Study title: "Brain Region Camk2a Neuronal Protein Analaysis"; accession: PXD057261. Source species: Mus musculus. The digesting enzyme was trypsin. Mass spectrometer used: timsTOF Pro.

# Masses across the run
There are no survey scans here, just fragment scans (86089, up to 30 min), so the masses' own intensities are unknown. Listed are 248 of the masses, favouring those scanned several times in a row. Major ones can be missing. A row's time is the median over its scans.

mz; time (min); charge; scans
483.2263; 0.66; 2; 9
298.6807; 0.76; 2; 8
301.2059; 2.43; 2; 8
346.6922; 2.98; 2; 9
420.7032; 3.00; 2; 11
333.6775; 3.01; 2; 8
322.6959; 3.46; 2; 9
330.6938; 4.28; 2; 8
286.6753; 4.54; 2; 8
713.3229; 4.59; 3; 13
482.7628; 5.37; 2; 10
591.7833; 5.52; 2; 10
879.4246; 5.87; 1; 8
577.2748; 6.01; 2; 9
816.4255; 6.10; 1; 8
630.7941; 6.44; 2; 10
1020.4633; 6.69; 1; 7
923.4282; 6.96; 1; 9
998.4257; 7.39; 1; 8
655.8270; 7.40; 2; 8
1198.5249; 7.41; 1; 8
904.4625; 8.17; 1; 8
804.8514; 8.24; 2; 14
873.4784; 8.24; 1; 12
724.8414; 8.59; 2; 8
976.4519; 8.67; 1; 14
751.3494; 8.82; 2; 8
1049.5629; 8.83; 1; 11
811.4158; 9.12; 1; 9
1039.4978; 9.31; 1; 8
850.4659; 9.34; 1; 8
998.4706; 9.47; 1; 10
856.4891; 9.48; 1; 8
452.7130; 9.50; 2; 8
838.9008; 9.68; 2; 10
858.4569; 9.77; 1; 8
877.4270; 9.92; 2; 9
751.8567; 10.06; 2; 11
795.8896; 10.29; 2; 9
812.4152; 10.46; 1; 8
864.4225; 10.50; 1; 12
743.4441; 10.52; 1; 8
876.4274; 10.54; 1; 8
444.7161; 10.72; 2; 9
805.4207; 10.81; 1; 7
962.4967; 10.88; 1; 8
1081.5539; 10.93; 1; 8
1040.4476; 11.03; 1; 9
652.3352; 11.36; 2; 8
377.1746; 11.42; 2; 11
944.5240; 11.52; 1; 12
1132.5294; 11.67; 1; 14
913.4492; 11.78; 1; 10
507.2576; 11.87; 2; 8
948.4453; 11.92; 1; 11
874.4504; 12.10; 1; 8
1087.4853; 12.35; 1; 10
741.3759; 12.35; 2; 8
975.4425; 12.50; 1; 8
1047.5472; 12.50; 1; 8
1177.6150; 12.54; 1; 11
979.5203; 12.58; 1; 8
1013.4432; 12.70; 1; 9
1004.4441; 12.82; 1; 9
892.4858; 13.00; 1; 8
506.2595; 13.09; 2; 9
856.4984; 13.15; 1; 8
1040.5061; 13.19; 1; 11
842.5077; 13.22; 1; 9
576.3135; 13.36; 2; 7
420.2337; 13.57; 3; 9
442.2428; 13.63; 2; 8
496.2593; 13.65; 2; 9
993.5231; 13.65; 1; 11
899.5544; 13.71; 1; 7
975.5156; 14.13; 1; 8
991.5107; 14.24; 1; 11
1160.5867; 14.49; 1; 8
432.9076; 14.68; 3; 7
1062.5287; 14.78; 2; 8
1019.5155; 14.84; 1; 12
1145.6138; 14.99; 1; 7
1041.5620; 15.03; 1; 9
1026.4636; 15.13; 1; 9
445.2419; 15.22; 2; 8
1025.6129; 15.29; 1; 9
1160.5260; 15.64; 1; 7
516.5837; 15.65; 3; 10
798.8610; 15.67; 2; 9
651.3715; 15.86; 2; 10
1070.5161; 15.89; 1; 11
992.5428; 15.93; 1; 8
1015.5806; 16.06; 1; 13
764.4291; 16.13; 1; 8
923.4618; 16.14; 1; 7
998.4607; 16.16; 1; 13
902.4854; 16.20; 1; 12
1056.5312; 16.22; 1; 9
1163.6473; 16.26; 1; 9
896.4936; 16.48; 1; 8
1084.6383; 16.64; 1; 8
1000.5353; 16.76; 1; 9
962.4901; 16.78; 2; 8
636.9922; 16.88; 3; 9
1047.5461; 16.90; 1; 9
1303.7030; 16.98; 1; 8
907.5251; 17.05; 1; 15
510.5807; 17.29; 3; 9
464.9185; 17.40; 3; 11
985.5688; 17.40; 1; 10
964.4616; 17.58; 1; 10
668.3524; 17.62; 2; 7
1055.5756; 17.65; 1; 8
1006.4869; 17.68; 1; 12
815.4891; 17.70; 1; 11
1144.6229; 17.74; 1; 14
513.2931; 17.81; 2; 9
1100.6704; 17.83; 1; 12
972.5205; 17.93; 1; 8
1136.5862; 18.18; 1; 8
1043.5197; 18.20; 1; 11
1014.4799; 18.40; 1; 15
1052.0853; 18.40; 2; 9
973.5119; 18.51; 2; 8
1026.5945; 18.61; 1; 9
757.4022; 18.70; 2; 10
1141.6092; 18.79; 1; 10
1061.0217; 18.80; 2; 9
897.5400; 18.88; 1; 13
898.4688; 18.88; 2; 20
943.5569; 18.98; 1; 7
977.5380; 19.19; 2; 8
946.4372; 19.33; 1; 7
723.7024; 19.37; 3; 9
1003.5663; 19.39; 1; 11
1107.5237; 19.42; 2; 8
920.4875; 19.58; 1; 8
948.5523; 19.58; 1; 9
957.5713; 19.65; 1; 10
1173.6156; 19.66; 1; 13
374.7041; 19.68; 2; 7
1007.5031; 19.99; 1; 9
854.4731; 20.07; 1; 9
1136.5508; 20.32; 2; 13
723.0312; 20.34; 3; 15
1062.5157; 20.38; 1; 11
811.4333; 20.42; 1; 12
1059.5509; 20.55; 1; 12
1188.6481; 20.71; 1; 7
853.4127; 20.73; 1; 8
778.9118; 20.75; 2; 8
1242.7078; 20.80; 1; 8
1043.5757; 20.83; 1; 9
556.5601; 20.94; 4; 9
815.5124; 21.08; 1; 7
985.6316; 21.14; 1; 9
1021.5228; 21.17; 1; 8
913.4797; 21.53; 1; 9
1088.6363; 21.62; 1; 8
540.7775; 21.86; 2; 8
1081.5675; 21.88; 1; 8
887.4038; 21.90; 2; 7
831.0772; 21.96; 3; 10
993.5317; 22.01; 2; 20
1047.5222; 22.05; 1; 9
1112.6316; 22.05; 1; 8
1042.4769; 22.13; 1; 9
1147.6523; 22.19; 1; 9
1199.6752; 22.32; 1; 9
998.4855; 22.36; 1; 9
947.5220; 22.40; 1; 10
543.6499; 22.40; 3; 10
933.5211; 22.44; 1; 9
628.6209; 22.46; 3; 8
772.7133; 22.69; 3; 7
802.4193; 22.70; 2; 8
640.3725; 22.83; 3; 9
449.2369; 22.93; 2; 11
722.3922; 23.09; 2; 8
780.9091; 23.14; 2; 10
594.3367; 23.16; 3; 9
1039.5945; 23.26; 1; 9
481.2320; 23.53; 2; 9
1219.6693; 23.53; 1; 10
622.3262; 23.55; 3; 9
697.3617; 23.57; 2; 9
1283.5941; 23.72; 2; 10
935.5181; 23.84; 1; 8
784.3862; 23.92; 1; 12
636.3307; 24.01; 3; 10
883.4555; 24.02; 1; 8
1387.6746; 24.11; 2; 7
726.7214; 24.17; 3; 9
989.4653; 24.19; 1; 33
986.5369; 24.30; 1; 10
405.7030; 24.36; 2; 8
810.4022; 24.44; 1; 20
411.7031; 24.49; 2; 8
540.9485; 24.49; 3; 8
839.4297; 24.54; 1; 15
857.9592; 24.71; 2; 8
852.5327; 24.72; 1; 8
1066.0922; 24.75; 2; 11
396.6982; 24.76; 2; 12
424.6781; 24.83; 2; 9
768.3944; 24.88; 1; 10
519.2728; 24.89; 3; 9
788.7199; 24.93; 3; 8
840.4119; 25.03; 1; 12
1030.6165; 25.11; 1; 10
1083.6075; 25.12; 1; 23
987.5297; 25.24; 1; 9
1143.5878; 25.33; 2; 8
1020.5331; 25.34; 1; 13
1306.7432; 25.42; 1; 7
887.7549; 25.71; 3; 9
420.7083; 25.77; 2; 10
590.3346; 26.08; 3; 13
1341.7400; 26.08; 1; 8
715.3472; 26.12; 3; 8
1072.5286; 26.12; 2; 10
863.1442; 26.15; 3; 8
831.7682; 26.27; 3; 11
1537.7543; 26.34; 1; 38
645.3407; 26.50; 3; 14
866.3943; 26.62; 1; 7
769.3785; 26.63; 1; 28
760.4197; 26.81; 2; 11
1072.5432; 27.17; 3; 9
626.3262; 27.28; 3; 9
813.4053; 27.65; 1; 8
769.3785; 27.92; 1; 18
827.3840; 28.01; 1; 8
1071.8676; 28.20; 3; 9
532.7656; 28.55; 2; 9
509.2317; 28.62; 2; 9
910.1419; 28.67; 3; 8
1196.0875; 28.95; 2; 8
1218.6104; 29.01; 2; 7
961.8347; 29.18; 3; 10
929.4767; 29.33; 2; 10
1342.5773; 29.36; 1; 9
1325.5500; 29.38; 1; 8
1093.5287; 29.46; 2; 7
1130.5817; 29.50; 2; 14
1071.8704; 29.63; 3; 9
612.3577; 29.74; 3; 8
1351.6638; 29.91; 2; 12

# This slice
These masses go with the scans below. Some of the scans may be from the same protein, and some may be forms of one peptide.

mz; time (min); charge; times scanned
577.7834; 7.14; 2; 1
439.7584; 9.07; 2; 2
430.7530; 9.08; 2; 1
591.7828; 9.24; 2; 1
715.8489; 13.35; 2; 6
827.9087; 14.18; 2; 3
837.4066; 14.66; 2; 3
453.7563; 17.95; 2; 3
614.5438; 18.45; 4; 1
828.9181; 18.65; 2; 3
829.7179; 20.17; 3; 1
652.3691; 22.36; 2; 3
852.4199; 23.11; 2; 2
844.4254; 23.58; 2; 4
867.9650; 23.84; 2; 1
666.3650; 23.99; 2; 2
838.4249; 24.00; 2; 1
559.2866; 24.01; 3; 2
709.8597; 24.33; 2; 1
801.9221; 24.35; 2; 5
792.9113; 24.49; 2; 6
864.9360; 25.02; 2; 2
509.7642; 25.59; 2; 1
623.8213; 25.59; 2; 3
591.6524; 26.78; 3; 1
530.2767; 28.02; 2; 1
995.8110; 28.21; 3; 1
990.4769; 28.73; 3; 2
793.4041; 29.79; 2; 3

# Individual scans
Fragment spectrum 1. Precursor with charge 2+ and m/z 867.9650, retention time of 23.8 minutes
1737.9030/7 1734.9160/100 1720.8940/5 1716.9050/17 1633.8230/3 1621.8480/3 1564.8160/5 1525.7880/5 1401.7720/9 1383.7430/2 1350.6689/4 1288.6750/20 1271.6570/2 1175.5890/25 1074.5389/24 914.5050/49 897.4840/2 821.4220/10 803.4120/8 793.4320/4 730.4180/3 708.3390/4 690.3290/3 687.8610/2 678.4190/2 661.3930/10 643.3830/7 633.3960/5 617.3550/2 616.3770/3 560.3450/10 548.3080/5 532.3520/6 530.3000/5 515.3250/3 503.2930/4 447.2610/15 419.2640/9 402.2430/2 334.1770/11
Assignments: 1734.9160 [parent+] | 914.5050 [y9+] | 1175.5890 [y11+] | 1074.5389 [y10+] | 1288.6750 [y12+] | 447.2610 [b4+] | 334.1770 [b3+] | 560.3450 [b5+] | 821.4220 [b7+] | 661.3930 [b6+] | 1401.7720 [y13+] | 419.2640 [a4+] | 803.4120 [b7-H2O+] | 643.3830 [b6-H2O+] | 532.3520 [a5+] | 633.3960 [a6+] | 1564.8160 [y14+] | 503.2930 [y5+] | 793.4320 [a7+] | 1621.8480 [y15+] | 616.3770 [y6+] | 730.4180 [y7+] | 1383.7430 [y13-H2O+] | 897.4840 [y9-NH3+] | 1271.6570 [b12-H2O+]
Call: LGYILTC[Carbamidomethyl]PSNLGTGLR
Certainty: high
Other contenders: none found
Source protein: Creatine kinase B-type (Ckb, Q04447) (or a close relative)

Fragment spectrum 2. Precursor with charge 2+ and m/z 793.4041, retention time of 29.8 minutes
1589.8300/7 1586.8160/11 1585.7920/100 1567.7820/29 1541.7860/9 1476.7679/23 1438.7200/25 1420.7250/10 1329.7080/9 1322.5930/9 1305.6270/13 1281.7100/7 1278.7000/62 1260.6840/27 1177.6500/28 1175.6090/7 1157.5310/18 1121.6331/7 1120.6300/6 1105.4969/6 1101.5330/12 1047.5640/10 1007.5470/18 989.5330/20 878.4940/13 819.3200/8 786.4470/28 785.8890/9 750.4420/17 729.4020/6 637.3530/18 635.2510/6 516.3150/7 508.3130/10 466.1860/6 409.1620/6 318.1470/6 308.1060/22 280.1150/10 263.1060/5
Assignments: 1585.7920 [parent+] | 1278.7000 [y11+] | 1177.6500 [y10+] | 1260.6840 [y11-H2O+] | 1438.7200 [y12+] | 308.1060 [b2+] | 989.5330 [y8-H2O+] | 1007.5470 [y8+] | 637.3530 [y5+] | 750.4420 [y6+] | 878.4940 [y7+] | 508.3130 [y4+] | 280.1150 [a2+] | 1420.7250 [y12-H2O+] | 1121.6331 [y9+ iso1] | 409.1620 [b3+] | 1120.6300 [y9+]
Call: FC[Carbamidomethyl]TGLT[Formyl]QIETLFK
Certainty: fairly high
Other contenders: none found
Source protein: Creatine kinase B-type (Ckb, Q04447)

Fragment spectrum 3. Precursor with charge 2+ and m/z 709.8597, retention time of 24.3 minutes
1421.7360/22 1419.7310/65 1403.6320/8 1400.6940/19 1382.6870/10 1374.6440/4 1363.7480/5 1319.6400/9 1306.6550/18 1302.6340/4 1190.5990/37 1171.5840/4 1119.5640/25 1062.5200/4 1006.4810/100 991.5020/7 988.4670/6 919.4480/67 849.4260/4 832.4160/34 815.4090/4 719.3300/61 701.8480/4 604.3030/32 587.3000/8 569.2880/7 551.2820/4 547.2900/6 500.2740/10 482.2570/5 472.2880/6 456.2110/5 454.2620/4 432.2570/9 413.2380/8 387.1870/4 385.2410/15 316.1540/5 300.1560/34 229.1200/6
Assignments: 1006.4810 [y10+] | 919.4480 [y9+] | 719.3300 [y7+] | 1190.5990 [y12+] | 300.1560 [b3+] | 832.4160 [y8+] | 604.3030 [y6+] | 1119.5640 [y11+] | 500.2740 [b5+] | 432.2570 [y4+] | 1319.6400 [y13+] | 413.2380 [b4+] | 587.3000 [b6+] | 569.2880 [b6-H2O+] | 988.4670 [y10-H2O+] | 547.2900 [y5+] | 229.1200 [b2+] | 482.2570 [b5-H2O+] | 815.4090 [b8+] | 551.2820 [y11-H2O++] | 1302.6340 [y13-NH3+]
Call: VEALSSLDGDLSGR
Certainty: high
Other contenders: none found
Source protein: Creatine kinase B-type (Ckb, Q04447)

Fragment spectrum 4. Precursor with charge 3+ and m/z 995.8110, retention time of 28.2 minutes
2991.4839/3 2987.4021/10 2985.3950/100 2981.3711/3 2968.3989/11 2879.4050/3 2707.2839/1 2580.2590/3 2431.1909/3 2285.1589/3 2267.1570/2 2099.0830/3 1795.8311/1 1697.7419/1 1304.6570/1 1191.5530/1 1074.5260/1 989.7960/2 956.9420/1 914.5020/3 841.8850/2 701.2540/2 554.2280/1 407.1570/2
Assignments: 2985.3950 [parent+] | 914.5020 [y9+] | 2285.1589 [y20+] | 2267.1570 [y20-H2O+] | 989.7960 [parent-H2O+++] | 407.1570 [b3+] | 701.2540 [b5+] | 1074.5260 [y10+] | 554.2280 [b4+] | 1697.7419 [b13+]
Call: NYEFM[Oxidation]W[Oxidation]NPHLGYILTC[Carbamidomethyl]PSNLGTGLR
Certainty: very low
Other contenders: NYEFM[Oxidation]WNPH[Oxidation]LGYILTC[Carbamidomethyl]PSNLGTGLR (very low); NYEFM[Oxidation]WNP[Oxidation]HLGYILTC[Carbamidomethyl]PSNLGTGLR (very low)
Source protein: Creatine kinase B-type (Ckb, Q04447), if the peptide is right

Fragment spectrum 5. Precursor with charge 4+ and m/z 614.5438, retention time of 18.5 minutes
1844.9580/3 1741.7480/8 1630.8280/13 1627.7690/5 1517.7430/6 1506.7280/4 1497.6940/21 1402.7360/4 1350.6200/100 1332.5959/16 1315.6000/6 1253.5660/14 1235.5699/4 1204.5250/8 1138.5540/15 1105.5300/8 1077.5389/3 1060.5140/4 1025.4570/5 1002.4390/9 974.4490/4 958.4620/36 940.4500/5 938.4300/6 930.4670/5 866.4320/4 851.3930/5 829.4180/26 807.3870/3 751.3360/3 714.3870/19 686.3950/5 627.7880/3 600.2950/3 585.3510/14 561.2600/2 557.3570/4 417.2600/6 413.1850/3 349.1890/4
Assignments: 1350.6200 [y12+] | 958.4620 [b8+] | 829.4180 [b7+] | 1497.6940 [y13+] | 714.3870 [b6+] | 1332.5959 [y12-H2O+] | 585.3510 [b5+] | 1253.5660 [y11+] | 1741.7480 [y15+] | 1105.5300 [b9+] | 938.4300 [y8+] | 417.2600 [b3+] | 930.4670 [a8+] | 1025.4570 [y9+] | 851.3930 [y7+] | 686.3950 [a6+] | 940.4500 [b8-H2O+] | 557.3570 [a5+] | 349.1890 [y3+] | 1235.5699 [y11-H2O+] | 1077.5389 [a9+] | 600.2950 [y5+] | 561.2600 [y10-NH3++]
Call: LRFPAEDEFPDLSSHNNHMAK
Certainty: high
Other contenders: none found
Source protein: Creatine kinase B-type (Ckb, Q04447)

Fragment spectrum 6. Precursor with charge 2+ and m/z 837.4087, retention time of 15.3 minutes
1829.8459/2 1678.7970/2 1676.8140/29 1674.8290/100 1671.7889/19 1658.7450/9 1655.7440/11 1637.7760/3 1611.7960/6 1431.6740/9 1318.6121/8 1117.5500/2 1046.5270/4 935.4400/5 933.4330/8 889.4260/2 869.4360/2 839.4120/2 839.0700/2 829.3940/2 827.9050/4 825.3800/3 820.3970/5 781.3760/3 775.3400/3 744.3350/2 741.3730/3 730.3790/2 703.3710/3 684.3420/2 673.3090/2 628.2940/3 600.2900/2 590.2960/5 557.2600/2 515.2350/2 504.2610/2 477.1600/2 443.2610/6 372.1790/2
Assignments: 1431.6740 [y13+] | 933.4330 [y8+] | 443.2610 [y4+] | 590.2960 [y5+] | 1046.5270 [y9+] | 628.2940 [b6+] | 703.3710 [y6+] | 741.3730 [b7+] | 557.2600 [b5+] | 1117.5500 [y10+] | 372.1790 [b3+] | 869.4360 [y8-CH4SO+]
Call: LEQ[Deamidated]GQAIDDLM[Oxidation]PAQK
Certainty: fairly high
Other contenders: LEQGQ[Deamidated]AIDDLM[Oxidation]PAQK (very low)
Source protein: Creatine kinase B-type (Ckb, Q04447)

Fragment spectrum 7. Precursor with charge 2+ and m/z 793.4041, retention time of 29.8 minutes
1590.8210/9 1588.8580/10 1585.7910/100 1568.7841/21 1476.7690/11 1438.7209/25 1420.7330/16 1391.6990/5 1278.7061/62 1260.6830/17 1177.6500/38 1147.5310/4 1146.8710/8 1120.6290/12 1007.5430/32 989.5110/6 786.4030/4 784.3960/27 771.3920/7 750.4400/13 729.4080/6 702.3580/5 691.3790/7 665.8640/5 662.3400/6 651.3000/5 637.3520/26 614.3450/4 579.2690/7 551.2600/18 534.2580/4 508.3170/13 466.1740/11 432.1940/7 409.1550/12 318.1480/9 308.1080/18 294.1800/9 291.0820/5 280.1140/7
Same precursor as scan 2 and at about the same time. Shared peaks include that scan's y4+, y5+, y6+, y8+, y9+, y10+, y11+ and y12+.
Assignments: 1585.7910 [parent+] | 1278.7061 [y11+] | 1177.6500 [y10+] | 1007.5430 [y8+] | 784.3960 [parent-H2O++] | 637.3520 [y5+] | 1438.7209 [y12+] | 308.1080 [b2+] | 1260.6830 [y11-H2O+] | 1420.7330 [y12-H2O+] | 508.3170 [y4+] | 750.4400 [y6+] | 1120.6290 [y9+] | 409.1550 [b3+] | 466.1740 [b4+] | 294.1800 [y2+] | 280.1140 [a2+] | 579.2690 [b5+] | 432.1940 [internal C[Carbamidomethyl]TGL] | 989.5110 [y8-H2O+]
Call: FC[Carbamidomethyl]TGLT[Formyl]QIETLFK
Certainty: fairly high
Other contenders: none found
Source protein: Creatine kinase B-type (Ckb, Q04447)

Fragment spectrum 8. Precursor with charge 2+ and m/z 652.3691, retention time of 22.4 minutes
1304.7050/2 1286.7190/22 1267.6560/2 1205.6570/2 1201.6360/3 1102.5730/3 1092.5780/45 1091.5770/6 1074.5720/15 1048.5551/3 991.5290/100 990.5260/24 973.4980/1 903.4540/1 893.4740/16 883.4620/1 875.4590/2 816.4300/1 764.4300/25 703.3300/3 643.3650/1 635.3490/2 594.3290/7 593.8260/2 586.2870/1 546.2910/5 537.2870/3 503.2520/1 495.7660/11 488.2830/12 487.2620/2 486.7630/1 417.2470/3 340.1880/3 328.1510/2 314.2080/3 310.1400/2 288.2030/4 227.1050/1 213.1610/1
Assignments: 764.4300 [y6+] | 990.5260 [y8+] | 893.4740 [y7+] | 488.2830 [y4+] | 495.7660 [y8++] | 1091.5770 [y9+] | 546.2910 [y9++] | 288.2030 [y2+] | 537.2870 [y9-H2O++] | 314.2080 [b3+] | 340.1880 [internal PEL] | 703.3300 [internal PELYAE] | 417.2470 [y3+] | 593.8260 [y10-H2O++] | 875.4590 [y7-H2O+] | 328.1510 [internal TPE] | 310.1400 [internal TPE-H2O] | 643.3650 [parent-H2O++] | 503.2520 [internal PELY] | 973.4980 [y8-NH3+] | 486.7630 [y8-H2O++] | 213.1610 [b2+]
Call: VLTPELYAELR
Certainty: high
Other contenders: none found
Source protein: Creatine kinase B-type (Ckb, Q04447)

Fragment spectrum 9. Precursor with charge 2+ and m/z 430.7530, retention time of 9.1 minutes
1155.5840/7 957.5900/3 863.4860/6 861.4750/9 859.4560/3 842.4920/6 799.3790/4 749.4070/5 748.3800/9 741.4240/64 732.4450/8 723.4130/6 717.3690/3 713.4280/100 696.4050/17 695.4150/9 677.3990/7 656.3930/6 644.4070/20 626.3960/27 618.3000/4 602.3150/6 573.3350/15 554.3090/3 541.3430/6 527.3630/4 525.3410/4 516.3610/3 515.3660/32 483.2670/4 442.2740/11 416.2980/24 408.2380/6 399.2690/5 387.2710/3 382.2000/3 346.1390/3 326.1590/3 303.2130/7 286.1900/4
Assignments: 713.4280 [y6+] | 515.3660 [y4+] | 626.3960 [y5-H2O+] | 416.2980 [y3+] | 644.4070 [y5+] | 696.4050 [y6-NH3+] | 695.4150 [y6-H2O+] | 303.2130 [y2+] | 399.2690 [y3-NH3+] | 286.1900 [y2-NH3+] | 346.1390 [b3+]
Call: FS[Dehydrated]EVLKR
Certainty: fairly high
Other contenders: none found
Source protein: Creatine kinase B-type (Ckb, Q04447)

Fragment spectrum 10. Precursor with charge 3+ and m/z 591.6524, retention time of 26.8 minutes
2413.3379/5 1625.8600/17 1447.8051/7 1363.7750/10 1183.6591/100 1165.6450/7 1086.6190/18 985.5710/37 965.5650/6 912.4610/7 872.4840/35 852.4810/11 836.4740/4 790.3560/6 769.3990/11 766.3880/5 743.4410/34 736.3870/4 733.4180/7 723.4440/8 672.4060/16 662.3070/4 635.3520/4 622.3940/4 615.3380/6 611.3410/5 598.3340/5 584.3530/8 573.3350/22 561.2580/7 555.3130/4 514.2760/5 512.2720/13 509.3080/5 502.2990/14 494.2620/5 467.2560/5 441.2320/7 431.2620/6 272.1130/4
Assignments: 1625.8600 [y14+] | 852.4810 [y7+] | 723.4440 [y6+] | 733.4180 [y13++] | 561.2580 [b5-H2O+] | 1447.8051 [y13-H2O+] | 965.5650 [y8+] | 790.3560 [b7-H2O+] | 509.3080 [y4+] | 622.3940 [y5+] | 662.3070 [b6-H2O+]
Call: FC[Carbamidomethyl]TGLTQIETLFKSK
Certainty: fairly high
Other contenders: none found
Source protein: Creatine kinase B-type (Ckb, Q04447)

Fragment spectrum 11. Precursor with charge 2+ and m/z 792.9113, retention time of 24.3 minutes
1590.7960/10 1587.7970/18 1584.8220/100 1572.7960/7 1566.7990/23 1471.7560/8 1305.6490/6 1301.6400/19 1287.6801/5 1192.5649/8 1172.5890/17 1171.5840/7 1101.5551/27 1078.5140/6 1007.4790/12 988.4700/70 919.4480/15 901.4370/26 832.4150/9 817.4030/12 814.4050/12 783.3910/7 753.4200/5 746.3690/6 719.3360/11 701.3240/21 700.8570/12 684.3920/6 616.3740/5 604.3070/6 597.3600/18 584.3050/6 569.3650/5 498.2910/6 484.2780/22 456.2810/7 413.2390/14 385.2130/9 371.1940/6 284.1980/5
Assignments: 1584.8220 [parent+] | 988.4700 [y10+] | 1101.5551 [y11+] | 901.4370 [y9+] | 484.2780 [b5+] | 701.3240 [y7+] | 1301.6400 [y13+] | 597.3600 [b6+] | 1172.5890 [y12+] | 413.2390 [b4+] | 814.4050 [y8+] | 700.8570 [y14++] | 1471.7560 [y15+] | 456.2810 [a5+] | 604.3070 [y6+] | 684.3920 [b7+] | 371.1940 [internal AVEA] | 753.4200 [b8-H2O+] | 569.3650 [a6+] | 284.1980 [b3+]
Call: LAVEALSSLD[Dehydrated]GDLSGR
Certainty: low
Other contenders: LAVEALSS[Dehydrated]LDGDLSGR (very low); LAVEALS[Dehydrated]SLDGDLSGR (very low)
Source protein: Creatine kinase B-type (Ckb, Q04447)

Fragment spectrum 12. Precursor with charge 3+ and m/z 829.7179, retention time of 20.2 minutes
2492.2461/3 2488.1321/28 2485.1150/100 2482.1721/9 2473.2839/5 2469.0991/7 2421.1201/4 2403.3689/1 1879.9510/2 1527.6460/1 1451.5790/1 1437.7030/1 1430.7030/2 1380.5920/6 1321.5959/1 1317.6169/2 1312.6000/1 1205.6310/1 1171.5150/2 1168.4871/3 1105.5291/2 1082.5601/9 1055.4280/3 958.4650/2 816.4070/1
Assignments: 1105.5291 [b9+] | 958.4650 [b8+] | 1317.6169 [b11+] | 1430.7030 [b12+]
Call: LRFPAEDEFPDLSSHNNHM[Dioxidation]AK
Certainty: very low
Other contenders: none found
Source protein: Creatine kinase B-type (Ckb, Q04447), if the peptide is right

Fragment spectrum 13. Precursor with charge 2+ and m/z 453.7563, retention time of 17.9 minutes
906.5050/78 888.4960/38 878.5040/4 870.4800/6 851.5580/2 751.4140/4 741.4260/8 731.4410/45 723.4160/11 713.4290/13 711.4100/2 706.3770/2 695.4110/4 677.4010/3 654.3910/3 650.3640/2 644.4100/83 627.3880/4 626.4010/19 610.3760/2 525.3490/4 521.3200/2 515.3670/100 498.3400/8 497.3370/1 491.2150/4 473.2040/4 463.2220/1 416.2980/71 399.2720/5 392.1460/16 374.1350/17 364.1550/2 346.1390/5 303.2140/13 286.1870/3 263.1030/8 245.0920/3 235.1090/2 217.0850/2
Against scan 9, the neutral mass is about 46.01 Da heavier. Recurring here: that scan's y2+, y3+, y4+ and y5+. Shifted by that mass: scan 9's b3+ to 392.1460.
Assignments: 515.3670 [y4+] | 644.4100 [y5+] | 906.5050 [parent+] | 416.2980 [y3+] | 731.4410 [y6+] | 626.4010 [y5-H2O+] | 374.1350 [b3-H2O+] | 392.1460 [b3+] | 303.2140 [y2+] | 713.4290 [y6-H2O+] | 498.3400 [y4-NH3+] | 263.1030 [b2+] | 399.2720 [y3-NH3+] | 627.3880 [y5-NH3+] | 491.2150 [b4+] | 473.2040 [b4-H2O+] | 245.0920 [b2-H2O+] | 286.1870 [y2-NH3+] | 364.1550 [a3+] | 235.1090 [a2+] | 463.2220 [a4+]
Call: [Formyl]-FSEVLKR
Certainty: fairly high
Other contenders: none found
Source protein: Creatine kinase B-type (Ckb, Q04447)

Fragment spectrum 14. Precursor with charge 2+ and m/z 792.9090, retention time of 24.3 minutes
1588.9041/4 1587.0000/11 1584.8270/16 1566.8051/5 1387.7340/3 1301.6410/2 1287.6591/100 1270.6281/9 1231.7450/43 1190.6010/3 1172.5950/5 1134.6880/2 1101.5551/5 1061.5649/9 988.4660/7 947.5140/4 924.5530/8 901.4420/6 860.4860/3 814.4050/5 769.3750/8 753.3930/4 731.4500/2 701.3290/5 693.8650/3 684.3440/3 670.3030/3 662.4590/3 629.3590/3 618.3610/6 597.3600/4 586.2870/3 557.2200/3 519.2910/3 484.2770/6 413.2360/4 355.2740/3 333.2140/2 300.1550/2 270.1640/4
Assignments: 1584.8270 [parent+] | 988.4660 [y10+] | 901.4420 [y9+] | 484.2770 [b5+] | 1101.5551 [y11+] | 814.4050 [y8+] | 701.3290 [y7+] | 1172.5950 [y12+] | 597.3600 [b6+] | 413.2360 [b4+] | 586.2870 [y6+] | 1301.6410 [y13+]
Call: LAVEALSSLDGD[Dehydrated]LSGR
Certainty: low
Other contenders: LAVEALSSLDGDLS[Dehydrated]GR (very low); LAVEALSSLD[Dehydrated]GDLSGR (very low)
Source protein: Creatine kinase B-type (Ckb, Q04447)

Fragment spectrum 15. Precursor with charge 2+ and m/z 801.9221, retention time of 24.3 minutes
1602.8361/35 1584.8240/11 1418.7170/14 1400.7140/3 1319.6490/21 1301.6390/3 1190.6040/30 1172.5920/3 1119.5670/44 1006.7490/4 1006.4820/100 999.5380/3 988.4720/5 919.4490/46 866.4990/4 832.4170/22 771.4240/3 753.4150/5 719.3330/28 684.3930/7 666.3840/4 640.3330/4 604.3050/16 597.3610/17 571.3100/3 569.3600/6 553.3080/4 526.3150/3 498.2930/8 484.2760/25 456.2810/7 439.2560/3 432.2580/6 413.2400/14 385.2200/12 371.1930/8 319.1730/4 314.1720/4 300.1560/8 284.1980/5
Against scan 3, the neutral mass is about 184.12 Da heavier. Recurring here: that scan's y6+, y7+, y8+, y9+, y10+, y11+, y12+ and y13+. Moved by the same mass: that scan's b2+ to 413.2400 (b4+ here), b3+ to 484.2760 (b5+ here), b4+ to 597.3610 (b6+ here), b5+ to 684.3930 (b7+ here), b6+ to 771.4240 (b8+ here).
Assignments: 1006.4820 [y10+] | 919.4490 [y9+] | 1119.5670 [y11+] | 1602.8361 [parent+] | 1190.6040 [y12+] | 719.3330 [y7+] | 484.2760 [b5+] | 832.4170 [y8+] | 1319.6490 [y13+] | 597.3610 [b6+] | 604.3050 [y6+] | 1418.7170 [y14+] | 413.2400 [b4+] | 371.1930 [internal AVEA] | 300.1560 [internal AVE] | 684.3930 [b7+] | 456.2810 [a5+] | 432.2580 [y4+] | 988.4720 [y10-H2O+] | 284.1980 [b3+] | 753.4150 [b8-H2O+] | 866.4990 [b9-H2O+] | 666.3840 [b7-H2O+] | 314.1720 [internal EAL] | 319.1730 [y3+] | 1301.6390 [y13-H2O+] | 999.5380 [b10+] | 771.4240 [b8+] | 1400.7140 [y14-H2O+] | 1172.5920 [y12-H2O+]
Call: LAVEALSSLDGDLSGR
Certainty: high
Other contenders: none found
Source protein: Creatine kinase B-type (Ckb, Q04447)

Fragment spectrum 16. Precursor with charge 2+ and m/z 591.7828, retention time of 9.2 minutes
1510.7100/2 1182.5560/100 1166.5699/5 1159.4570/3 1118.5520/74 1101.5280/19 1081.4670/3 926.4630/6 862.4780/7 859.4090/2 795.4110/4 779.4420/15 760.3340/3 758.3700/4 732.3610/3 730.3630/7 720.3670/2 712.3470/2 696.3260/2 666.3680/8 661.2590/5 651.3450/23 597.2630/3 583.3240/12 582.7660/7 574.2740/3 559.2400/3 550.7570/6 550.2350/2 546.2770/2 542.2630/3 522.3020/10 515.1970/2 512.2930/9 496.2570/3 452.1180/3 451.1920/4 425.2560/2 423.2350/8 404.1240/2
Assignments: 1182.5560 [parent+] | 651.3450 [y5+] | 779.4420 [y6+] | 522.3020 [y4+] | 423.2350 [y3+] | 862.4780 [y7-CH4SO+] | 926.4630 [y7+] | 661.2590 [b6+] | 760.3340 [b7+] | 597.2630 [b6-CH4SO+] | 404.1240 [b4+] | 515.1970 [b5-NH3+] | 696.3260 [b7-CH4SO+]
Call: [Formyl]-GGNM[Oxidation]KEVFTR
Certainty: medium
Other contenders: none found
Source protein: Creatine kinase B-type (Ckb, Q04447), if the peptide is right

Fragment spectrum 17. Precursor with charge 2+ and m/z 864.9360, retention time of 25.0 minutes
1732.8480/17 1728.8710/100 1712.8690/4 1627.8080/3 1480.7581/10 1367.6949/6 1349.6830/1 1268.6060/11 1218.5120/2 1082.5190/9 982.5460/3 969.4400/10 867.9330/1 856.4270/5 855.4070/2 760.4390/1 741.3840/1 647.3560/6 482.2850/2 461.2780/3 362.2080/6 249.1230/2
Assignments: 1728.8710 [parent+] | 1268.6060 [y9+] | 969.4400 [y7+] | 1480.7581 [y11+] | 1082.5190 [y8+] | 647.3560 [b5+] | 362.2080 [b3+] | 856.4270 [parent-NH3++] | 461.2780 [b4+] | 1627.8080 [y12+] | 249.1230 [b2+] | 855.4070 [y6+] | 482.2850 [y3+] | 760.4390 [b6+]
Call: TFLVWINEEDH[Carbamidomethyl]LR
Certainty: medium
Other contenders: none found
Source protein: Creatine kinase B-type (Ckb, Q04447), if the peptide is right

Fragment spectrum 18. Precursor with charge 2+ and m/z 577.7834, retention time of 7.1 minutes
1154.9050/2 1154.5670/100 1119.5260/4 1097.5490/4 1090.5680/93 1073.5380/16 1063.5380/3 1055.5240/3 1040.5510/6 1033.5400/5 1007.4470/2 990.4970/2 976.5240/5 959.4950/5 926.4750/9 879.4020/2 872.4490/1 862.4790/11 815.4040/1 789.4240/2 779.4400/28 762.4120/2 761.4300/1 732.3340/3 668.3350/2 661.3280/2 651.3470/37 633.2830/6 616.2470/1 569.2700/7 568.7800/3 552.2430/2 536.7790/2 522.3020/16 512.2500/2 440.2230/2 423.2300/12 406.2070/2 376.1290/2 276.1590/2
Assignments: 1154.5670 [parent+] | 651.3470 [y5+] | 779.4400 [y6+] | 522.3020 [y4+] | 423.2300 [y3+] | 862.4790 [y7-CH4SO+] | 926.4750 [y7+] | 569.2700 [parent-NH3++] | 976.5240 [y8-CH4SO+] | 1033.5400 [y9-CH4SO+] | 1097.5490 [y9+] | 568.7800 [parent-H2O++] | 732.3340 [b7+] | 376.1290 [b4+] | 668.3350 [b7-CH4SO+] | 440.2230 [b5-CH4SO+] | 762.4120 [y6-NH3+] | 512.2500 [y8-NH3++] | 406.2070 [y3-NH3+] | 879.4020 [b8+] | 815.4040 [b8-CH4SO+] | 761.4300 [y6-H2O+]
Call: GGNM[Oxidation]KEVFTR
Certainty: high
Other contenders: none found
Source protein: Creatine kinase B-type (Ckb, Q04447)

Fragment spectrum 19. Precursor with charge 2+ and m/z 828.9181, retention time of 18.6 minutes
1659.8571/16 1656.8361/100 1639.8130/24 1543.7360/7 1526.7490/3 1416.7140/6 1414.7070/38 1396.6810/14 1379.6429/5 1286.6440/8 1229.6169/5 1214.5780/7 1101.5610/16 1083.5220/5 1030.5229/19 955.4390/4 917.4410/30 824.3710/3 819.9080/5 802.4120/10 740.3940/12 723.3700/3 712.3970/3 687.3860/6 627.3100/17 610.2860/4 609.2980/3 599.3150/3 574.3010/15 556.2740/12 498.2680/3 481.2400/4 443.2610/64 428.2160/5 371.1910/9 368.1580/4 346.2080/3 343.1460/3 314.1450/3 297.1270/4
Assignments: 1656.8361 [parent+] | 443.2610 [y4+] | 1414.7070 [y13+] | 917.4410 [y8+] | 1030.5229 [y9+] | 627.3100 [b6+] | 1101.5610 [y10+] | 574.3010 [y5+] | 1396.6810 [y13-H2O+] | 740.3940 [b7+] | 556.2740 [b5+] | 802.4120 [y7+] | 371.1910 [b3+] | 1286.6440 [y12+] | 1543.7360 [y14+] | 1214.5780 [b11+] | 687.3860 [y6+] | 819.9080 [parent-H2O++] | 1083.5220 [b10+] | 1229.6169 [y11+] | 428.2160 [b4+] | 610.2860 [b6-NH3+] | 712.3970 [a7+] | 314.1450 [internal QGQ] | 599.3150 [a6+] | 346.2080 [y3+] | 723.3700 [b7-NH3+] | 609.2980 [b6-H2O+]
Call: LEQGQAIDDLMPAQK
Certainty: high
Other contenders: none found
Source protein: Creatine kinase B-type (Ckb, Q04447)

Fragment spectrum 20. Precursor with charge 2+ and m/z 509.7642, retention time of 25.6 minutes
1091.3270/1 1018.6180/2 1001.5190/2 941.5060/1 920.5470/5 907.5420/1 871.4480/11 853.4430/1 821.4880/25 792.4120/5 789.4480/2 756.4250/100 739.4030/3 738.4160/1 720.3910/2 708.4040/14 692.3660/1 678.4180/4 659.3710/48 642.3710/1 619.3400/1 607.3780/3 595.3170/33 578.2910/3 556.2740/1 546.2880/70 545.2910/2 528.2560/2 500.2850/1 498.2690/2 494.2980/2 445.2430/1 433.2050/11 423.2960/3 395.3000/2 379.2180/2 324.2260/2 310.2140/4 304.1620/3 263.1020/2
Assignments: 756.4250 [y6+] | 546.2880 [y4+] | 659.3710 [y5+] | 871.4480 [y7+] | 433.2050 [y3+] | 739.4030 [y6-NH3+] | 304.1620 [y2+] | 263.1020 [b2+] | 324.2260 [internal PII] | 738.4160 [y6-H2O+] | 853.4430 [y7-H2O+]
Call: FDPIIEER
Certainty: high
Other contenders: none found
Source protein: Creatine kinase B-type (Ckb, Q04447)

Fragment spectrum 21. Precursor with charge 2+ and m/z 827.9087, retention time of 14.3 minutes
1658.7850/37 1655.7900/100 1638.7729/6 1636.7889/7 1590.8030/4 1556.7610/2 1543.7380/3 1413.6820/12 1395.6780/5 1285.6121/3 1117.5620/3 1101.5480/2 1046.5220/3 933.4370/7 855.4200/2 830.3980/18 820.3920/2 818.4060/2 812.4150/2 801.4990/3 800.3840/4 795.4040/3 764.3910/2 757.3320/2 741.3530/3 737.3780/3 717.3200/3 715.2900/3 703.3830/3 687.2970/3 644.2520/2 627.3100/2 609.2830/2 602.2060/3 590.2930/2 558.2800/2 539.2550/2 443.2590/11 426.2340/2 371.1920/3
Assignments: none
Call: not identified

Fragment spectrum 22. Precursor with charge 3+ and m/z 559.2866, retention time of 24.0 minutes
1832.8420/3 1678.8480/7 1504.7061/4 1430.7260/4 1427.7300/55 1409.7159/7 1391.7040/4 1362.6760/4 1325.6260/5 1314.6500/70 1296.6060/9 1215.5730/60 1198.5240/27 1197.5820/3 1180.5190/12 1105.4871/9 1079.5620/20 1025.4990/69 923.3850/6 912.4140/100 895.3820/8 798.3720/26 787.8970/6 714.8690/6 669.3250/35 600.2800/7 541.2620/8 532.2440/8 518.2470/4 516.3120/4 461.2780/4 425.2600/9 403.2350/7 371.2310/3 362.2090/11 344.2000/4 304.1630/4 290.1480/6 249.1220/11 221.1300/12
Assignments: 912.4140 [y7+] | 1314.6500 [y10+] | 1025.4990 [y8+] | 1215.5730 [y9+] | 1427.7300 [y11+] | 669.3250 [y5+] | 798.3720 [y6+] | 221.1300 [a2+] | 249.1220 [b2+] | 362.2090 [b3+] | 425.2600 [y3+] | 895.3820 [y7-NH3+] | 1409.7159 [y11-H2O+] | 403.2350 [internal LVW[Trp->Kynurenin]] | 290.1480 [internal VW[Trp->Kynurenin]] | 787.8970 [y12++] | 304.1630 [internal W[Trp->Kynurenin]I] | 461.2780 [b4+] | 344.2000 [b3-H2O+] | 1197.5820 [y9-H2O+]
Call: TFLVW[Trp->Kynurenin]INEEDHLR
Certainty: fairly high
Other contenders: none found
Source protein: Creatine kinase B-type (Ckb, Q04447)

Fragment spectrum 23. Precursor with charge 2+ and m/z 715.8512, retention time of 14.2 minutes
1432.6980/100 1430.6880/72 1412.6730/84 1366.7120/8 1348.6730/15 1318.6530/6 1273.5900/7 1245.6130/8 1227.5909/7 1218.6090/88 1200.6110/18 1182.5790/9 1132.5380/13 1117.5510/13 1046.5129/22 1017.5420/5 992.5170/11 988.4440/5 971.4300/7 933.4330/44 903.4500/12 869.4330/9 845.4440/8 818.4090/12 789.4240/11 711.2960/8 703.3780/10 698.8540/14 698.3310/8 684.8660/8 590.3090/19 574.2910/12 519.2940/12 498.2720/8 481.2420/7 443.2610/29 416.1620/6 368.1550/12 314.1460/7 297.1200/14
Compared with scan 6, the neutral mass is about 243.12 Da lighter. Shared peaks include that scan's y4+, y6+, y8+, y9+ and y10+. Moved by the same mass: that scan's b5+ to 314.1460 (b3+ here).
Assignments: 1430.6880 [parent+] | 933.4330 [y8+] | 443.2610 [y4+] | 1046.5129 [y9+] | 297.1200 [b3-NH3+] | 1117.5510 [y10+] | 368.1550 [b4-NH3+] | 818.4090 [y7+] | 703.3780 [y6+] | 869.4330 [y8-CH4SO+] | 498.2720 [b5+] | 711.2960 [b7-NH3+] | 1245.6130 [y11+] | 1227.5909 [y11-H2O+] | 314.1460 [b3+] | 481.2420 [b5-NH3+] | 971.4300 [b9-NH3+] | 988.4440 [b9+]
Call: QGQAIDDLM[Oxidation]PAQK
Certainty: high
Other contenders: none found
Source protein: Creatine kinase B-type (Ckb, Q04447)

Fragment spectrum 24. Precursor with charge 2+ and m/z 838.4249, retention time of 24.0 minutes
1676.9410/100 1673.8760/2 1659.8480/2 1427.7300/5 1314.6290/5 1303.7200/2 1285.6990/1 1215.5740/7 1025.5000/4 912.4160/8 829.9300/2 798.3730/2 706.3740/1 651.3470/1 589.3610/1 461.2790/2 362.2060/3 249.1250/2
Same neutral mass as scan 22, at another charge and at about the same time. The peaks in common include that scan's b3+, b4+, y6+, y7+, y8+, y9+, y10+ and y11+.
Assignments: 912.4160 [y7+] | 1215.5740 [y9+] | 1314.6290 [y10+] | 1427.7300 [y11+] | 1025.5000 [y8+] | 362.2060 [b3+] | 461.2790 [b4+] | 249.1250 [b2+] | 798.3730 [y6+] | 651.3470 [b5+]
Call: TFLVW[Trp->Kynurenin]INEEDHLR
Certainty: fairly high
Other contenders: none found
Source protein: Creatine kinase B-type (Ckb, Q04447)

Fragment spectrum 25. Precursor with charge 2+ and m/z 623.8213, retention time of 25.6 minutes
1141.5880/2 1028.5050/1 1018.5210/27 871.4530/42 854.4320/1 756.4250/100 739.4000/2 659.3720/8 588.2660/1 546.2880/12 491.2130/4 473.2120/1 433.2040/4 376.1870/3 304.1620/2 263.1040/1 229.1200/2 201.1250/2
Relative to scan 20, this peptide measures about 228.11 Da heavier. Shared peaks include that scan's y2+, y3+, y4+, y5+, y6+ and y7+. Shifted by that mass: that scan's b2+ to 491.2130 (b4+ here).
Assignments: 756.4250 [y6+] | 871.4530 [y7+] | 1018.5210 [y8+] | 546.2880 [y4+] | 659.3720 [y5+] | 433.2040 [y3+] | 491.2130 [b4+] | 376.1870 [b3+] | 739.4000 [y6-NH3+] | 229.1200 [b2+] | 304.1620 [y2+] | 201.1250 [a2+] | 588.2660 [b5+] | 263.1040 [internal FD] | 854.4320 [y7-NH3+]
Call: DLFDPIIEER
Certainty: high
Other contenders: none found
Source protein: Creatine kinase B-type (Ckb, Q04447)

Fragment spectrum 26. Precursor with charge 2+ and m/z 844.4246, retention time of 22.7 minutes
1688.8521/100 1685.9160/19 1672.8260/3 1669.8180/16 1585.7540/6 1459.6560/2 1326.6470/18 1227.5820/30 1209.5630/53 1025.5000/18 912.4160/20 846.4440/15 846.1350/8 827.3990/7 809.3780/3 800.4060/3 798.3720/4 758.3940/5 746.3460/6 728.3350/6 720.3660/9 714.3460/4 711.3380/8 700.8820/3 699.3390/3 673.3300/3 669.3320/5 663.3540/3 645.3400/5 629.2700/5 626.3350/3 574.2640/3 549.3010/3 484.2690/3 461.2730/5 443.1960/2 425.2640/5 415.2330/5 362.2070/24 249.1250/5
Relative to scan 22, this peptide measures about 12.00 Da heavier. Shared peaks include scan 22's b2+, b3+, b4+, y3+, y5+, y6+, y7+ and y8+. Shifted by that mass: that scan's y9+ to 1227.5820, y10+ to 1326.6470.
Assignments: 1209.5630 [y9-H2O+] | 1227.5820 [y9+] | 362.2070 [b3+] | 912.4160 [y7+] | 1326.6470 [y10+] | 1025.5000 [y8+] | 720.3660 [y11++] | 669.3320 [y5+] | 425.2640 [y3+] | 249.1250 [b2+] | 461.2730 [b4+] | 415.2330 [internal LVW[Oxidation]] | 645.3400 [b5-H2O+] | 798.3720 [y6+] | 663.3540 [b5+]
Call: TFLVW[Oxidation]INEEDHLR
Certainty: fairly high
Other contenders: none found
Source protein: Creatine kinase B-type (Ckb, Q04447)

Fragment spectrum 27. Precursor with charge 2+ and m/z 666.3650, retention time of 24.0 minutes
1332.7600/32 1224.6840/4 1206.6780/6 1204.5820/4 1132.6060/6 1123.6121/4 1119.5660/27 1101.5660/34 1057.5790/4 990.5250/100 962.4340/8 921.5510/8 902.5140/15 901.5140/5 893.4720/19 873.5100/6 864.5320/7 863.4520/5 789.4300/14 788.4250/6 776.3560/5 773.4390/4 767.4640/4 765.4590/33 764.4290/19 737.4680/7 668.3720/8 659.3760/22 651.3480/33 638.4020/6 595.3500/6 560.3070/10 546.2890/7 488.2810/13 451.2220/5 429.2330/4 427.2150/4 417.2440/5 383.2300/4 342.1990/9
Relative to scan 8, the neutral mass is about 27.99 Da heavier. Shared peaks include that scan's y3+, y4+, y6+, y7+, y8+ and y9++. Moved by the same mass: that scan's b3+ to 342.1990.
Assignments: 990.5250 [y8+] | 651.3480 [y5+] | 764.4290 [y6+] | 893.4720 [y7+] | 488.2810 [y4+] | 342.1990 [b3+] | 546.2890 [y9++] | 417.2440 [y3+]
Call: [Formyl]-VLTPELYAELR
Certainty: medium
Other contenders: VLT[Formyl]PELYAELR (very low)
Source protein: Creatine kinase B-type (Ckb, Q04447)

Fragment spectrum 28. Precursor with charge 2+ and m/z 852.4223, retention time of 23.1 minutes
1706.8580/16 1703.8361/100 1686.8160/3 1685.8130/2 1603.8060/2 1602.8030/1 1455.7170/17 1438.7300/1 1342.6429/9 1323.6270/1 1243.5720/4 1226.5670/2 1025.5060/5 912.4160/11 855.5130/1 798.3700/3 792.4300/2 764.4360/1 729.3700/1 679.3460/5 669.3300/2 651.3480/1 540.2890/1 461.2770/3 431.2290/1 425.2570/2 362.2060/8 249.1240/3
Compared with scan 26, the neutral mass is about 16.00 Da heavier. The peaks in common include that scan's b2+, b3+, b4+, y3+, y5+, y6+, y7+ and y8+. Moved by the same mass: scan 26's b5+ to 679.3460, y9+ to 1243.5720, y10+ to 1342.6429.
Assignments: 1703.8361 [parent+] | 1455.7170 [y11+] | 912.4160 [y7+] | 1342.6429 [y10+] | 362.2060 [b3+] | 1025.5060 [y8+] | 679.3460 [b5+] | 1243.5720 [y9+] | 798.3700 [y6+] | 461.2770 [b4+] | 249.1240 [b2+] | 1603.8060 [y12+ iso1] | 669.3300 [y5+] | 792.4300 [b6+] | 425.2570 [y3+] | 764.4360 [a6+] | 651.3480 [a5+] | 540.2890 [y4+] | 431.2290 [internal LVW[Dioxidation]] | 1602.8030 [y12+]
Call: TFLVW[Dioxidation]INEEDHLR
Certainty: fairly high
Other contenders: none found
Source protein: Creatine kinase B-type (Ckb, Q04447)

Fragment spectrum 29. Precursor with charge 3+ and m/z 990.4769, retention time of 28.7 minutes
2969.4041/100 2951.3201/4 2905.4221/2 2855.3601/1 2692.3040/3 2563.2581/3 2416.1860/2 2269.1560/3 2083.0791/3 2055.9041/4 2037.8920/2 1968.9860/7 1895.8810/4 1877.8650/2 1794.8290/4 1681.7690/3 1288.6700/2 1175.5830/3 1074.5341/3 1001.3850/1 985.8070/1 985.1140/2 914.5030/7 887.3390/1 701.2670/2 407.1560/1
Against scan 1, the neutral mass is about 1234.49 Da heavier. Recurring here: scan 1's y9+, y10+, y11+ and y12+. Shifted by that mass: that scan's b5+ to 1794.8290 (b14+ here), b6+ to 1895.8810 (b15+ here), b7+ to 2055.9041 (b16+ here).
Assignments: 2969.4041 [parent+] | 914.5030 [y9+] | 2055.9041 [b16+] | 1794.8290 [b14+] | 1895.8810 [b15+] | 1074.5341 [y10+] | 2083.0791 [y19+] | 1175.5830 [y11+] | 2563.2581 [y22+] | 2692.3040 [y23+] | 2269.1560 [y20+] | 2037.8920 [b16-H2O+] | 2416.1860 [y21+] | 1288.6700 [y12+] | 1877.8650 [b15-H2O+] | 701.2670 [b5+] | 407.1560 [b3+] | 2855.3601 [y24+] | 887.3390 [b6+] | 1001.3850 [b7+]
Call: NYEFM[Oxidation]WNPHLGYILTC[Carbamidomethyl]PSNLGTGLR
Certainty: fairly high
Other contenders: none found
Source protein: Creatine kinase B-type (Ckb, Q04447)

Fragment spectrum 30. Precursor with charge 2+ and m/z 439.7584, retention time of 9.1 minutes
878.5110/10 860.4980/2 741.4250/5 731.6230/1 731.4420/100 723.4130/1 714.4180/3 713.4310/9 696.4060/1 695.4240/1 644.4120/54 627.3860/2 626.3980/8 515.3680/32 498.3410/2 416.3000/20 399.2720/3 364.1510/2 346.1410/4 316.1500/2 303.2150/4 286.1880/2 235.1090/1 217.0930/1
Relative to scan 9, this peptide measures about 18.01 Da heavier. Recurring here: scan 9's y2+, y3+, y4+ and y5+. Moved by the same mass: that scan's b3+ to 364.1510, y6+ to 731.4420.
Assignments: 731.4420 [y6+] | 644.4120 [y5+] | 515.3680 [y4+] | 416.3000 [y3+] | 878.5110 [parent+] | 713.4310 [y6-H2O+] | 626.3980 [y5-H2O+] | 303.2150 [y2+] | 346.1410 [b3-H2O+] | 714.4180 [y6-NH3+] | 399.2720 [y3-NH3+] | 498.3410 [y4-NH3+] | 627.3860 [y5-NH3+] | 364.1510 [b3+] | 286.1880 [y2-NH3+] | 316.1500 [internal SEV] | 235.1090 [b2+]
Call: FSEVLKR
Certainty: high
Other contenders: none found
Source protein: Creatine kinase B-type (Ckb, Q04447)

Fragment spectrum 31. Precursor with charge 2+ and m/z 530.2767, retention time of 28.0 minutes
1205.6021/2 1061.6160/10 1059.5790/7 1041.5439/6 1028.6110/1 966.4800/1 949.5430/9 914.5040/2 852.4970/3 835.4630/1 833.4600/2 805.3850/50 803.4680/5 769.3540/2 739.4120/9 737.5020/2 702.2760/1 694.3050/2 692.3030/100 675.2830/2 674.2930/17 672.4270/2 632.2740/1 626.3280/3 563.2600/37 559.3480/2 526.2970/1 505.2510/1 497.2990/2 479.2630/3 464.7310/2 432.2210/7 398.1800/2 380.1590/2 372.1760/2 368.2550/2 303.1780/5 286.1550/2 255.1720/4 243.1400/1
Assignments: 692.3030 [y5+] | 805.3850 [y6+] | 563.2600 [y4+] | 674.2930 [y5-H2O+] | 432.2210 [y3+] | 303.1780 [y2+] | 255.1720 [b2+] | 497.2990 [b4+] | 675.2830 [y5-NH3+] | 368.2550 [b3+] | 286.1550 [y2-NH3+]
Call: [Formyl]-LLIEMEQR
Certainty: fairly high
Other contenders: none found
Source protein: Creatine kinase B-type (Ckb, Q04447)

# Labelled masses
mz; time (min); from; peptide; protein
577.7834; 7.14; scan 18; GGNM[Oxidation]KEVFTR; Ckb
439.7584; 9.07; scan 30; FSEVLKR; Ckb
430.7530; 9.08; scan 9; FS[Dehydrated]EVLKR; Ckb
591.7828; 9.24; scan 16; [Formyl]-GGNM[Oxidation]KEVFTR (uncertain); Ckb, if the peptide is right
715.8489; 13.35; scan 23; QGQAIDDLM[Oxidation]PAQK; Ckb
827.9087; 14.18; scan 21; no label; -
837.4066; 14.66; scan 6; LEQ[Deamidated]GQAIDDLM[Oxidation]PAQK (site uncertain); Ckb
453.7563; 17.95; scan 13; [Formyl]-FSEVLKR; Ckb
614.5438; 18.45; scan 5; LRFPAEDEFPDLSSHNNHMAK; Ckb
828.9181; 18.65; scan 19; LEQGQAIDDLMPAQK; Ckb
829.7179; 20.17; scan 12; LRFPAEDEFPDLSSHNNHM[Dioxidation]AK (only a guess); Ckb, if the peptide is right
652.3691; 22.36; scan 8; VLTPELYAELR; Ckb
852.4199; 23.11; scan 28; TFLVW[Dioxidation]INEEDHLR; Ckb
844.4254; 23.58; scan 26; TFLVW[Oxidation]INEEDHLR; Ckb
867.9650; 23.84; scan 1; LGYILTC[Carbamidomethyl]PSNLGTGLR; Ckb (or a close relative)
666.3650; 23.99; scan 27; [Formyl]-VLTPELYAELR (site uncertain); Ckb
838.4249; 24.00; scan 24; TFLVW[Trp->Kynurenin]INEEDHLR; Ckb
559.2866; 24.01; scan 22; TFLVW[Trp->Kynurenin]INEEDHLR; Ckb
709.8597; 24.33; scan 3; VEALSSLDGDLSGR; Ckb
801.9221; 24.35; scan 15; LAVEALSSLDGDLSGR; Ckb
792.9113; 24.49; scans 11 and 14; LAVEALSSLD[Dehydrated]GDLSGR (site uncertain); Ckb
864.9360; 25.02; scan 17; TFLVWINEEDH[Carbamidomethyl]LR (uncertain); Ckb, if the peptide is right
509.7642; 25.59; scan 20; FDPIIEER; Ckb
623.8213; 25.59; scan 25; DLFDPIIEER; Ckb
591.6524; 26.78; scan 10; FC[Carbamidomethyl]TGLTQIETLFKSK; Ckb
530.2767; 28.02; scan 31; [Formyl]-LLIEMEQR; Ckb
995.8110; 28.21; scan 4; NYEFM[Oxidation]W[Oxidation]NPHLGYILTC[Carbamidomethyl]PSNLGTGLR (only a guess); Ckb, if the peptide is right
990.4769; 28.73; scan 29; NYEFM[Oxidation]WNPHLGYILTC[Carbamidomethyl]PSNLGTGLR; Ckb
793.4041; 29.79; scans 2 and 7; FC[Carbamidomethyl]TGLT[Formyl]QIETLFK; Ckb

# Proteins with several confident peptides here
- Scans 1, 2, 3, 5, 6, 7, 8, 9, 10, 11, 13, 14, 15, 18, 19, 20, 22, 23, 24, 25, 26, 27, 28, 29, 30 and 31: 16 peptides of Creatine kinase B-type (Ckb, Q04447). These scans cover residues 12-43, 87-96, 157-172, 224-236, 243-292, 308-314 and 359-381 of its 381 residues. 1 of the peptides could also come from a close relative. Scans 4, 12, 16 and 17 may belong here too.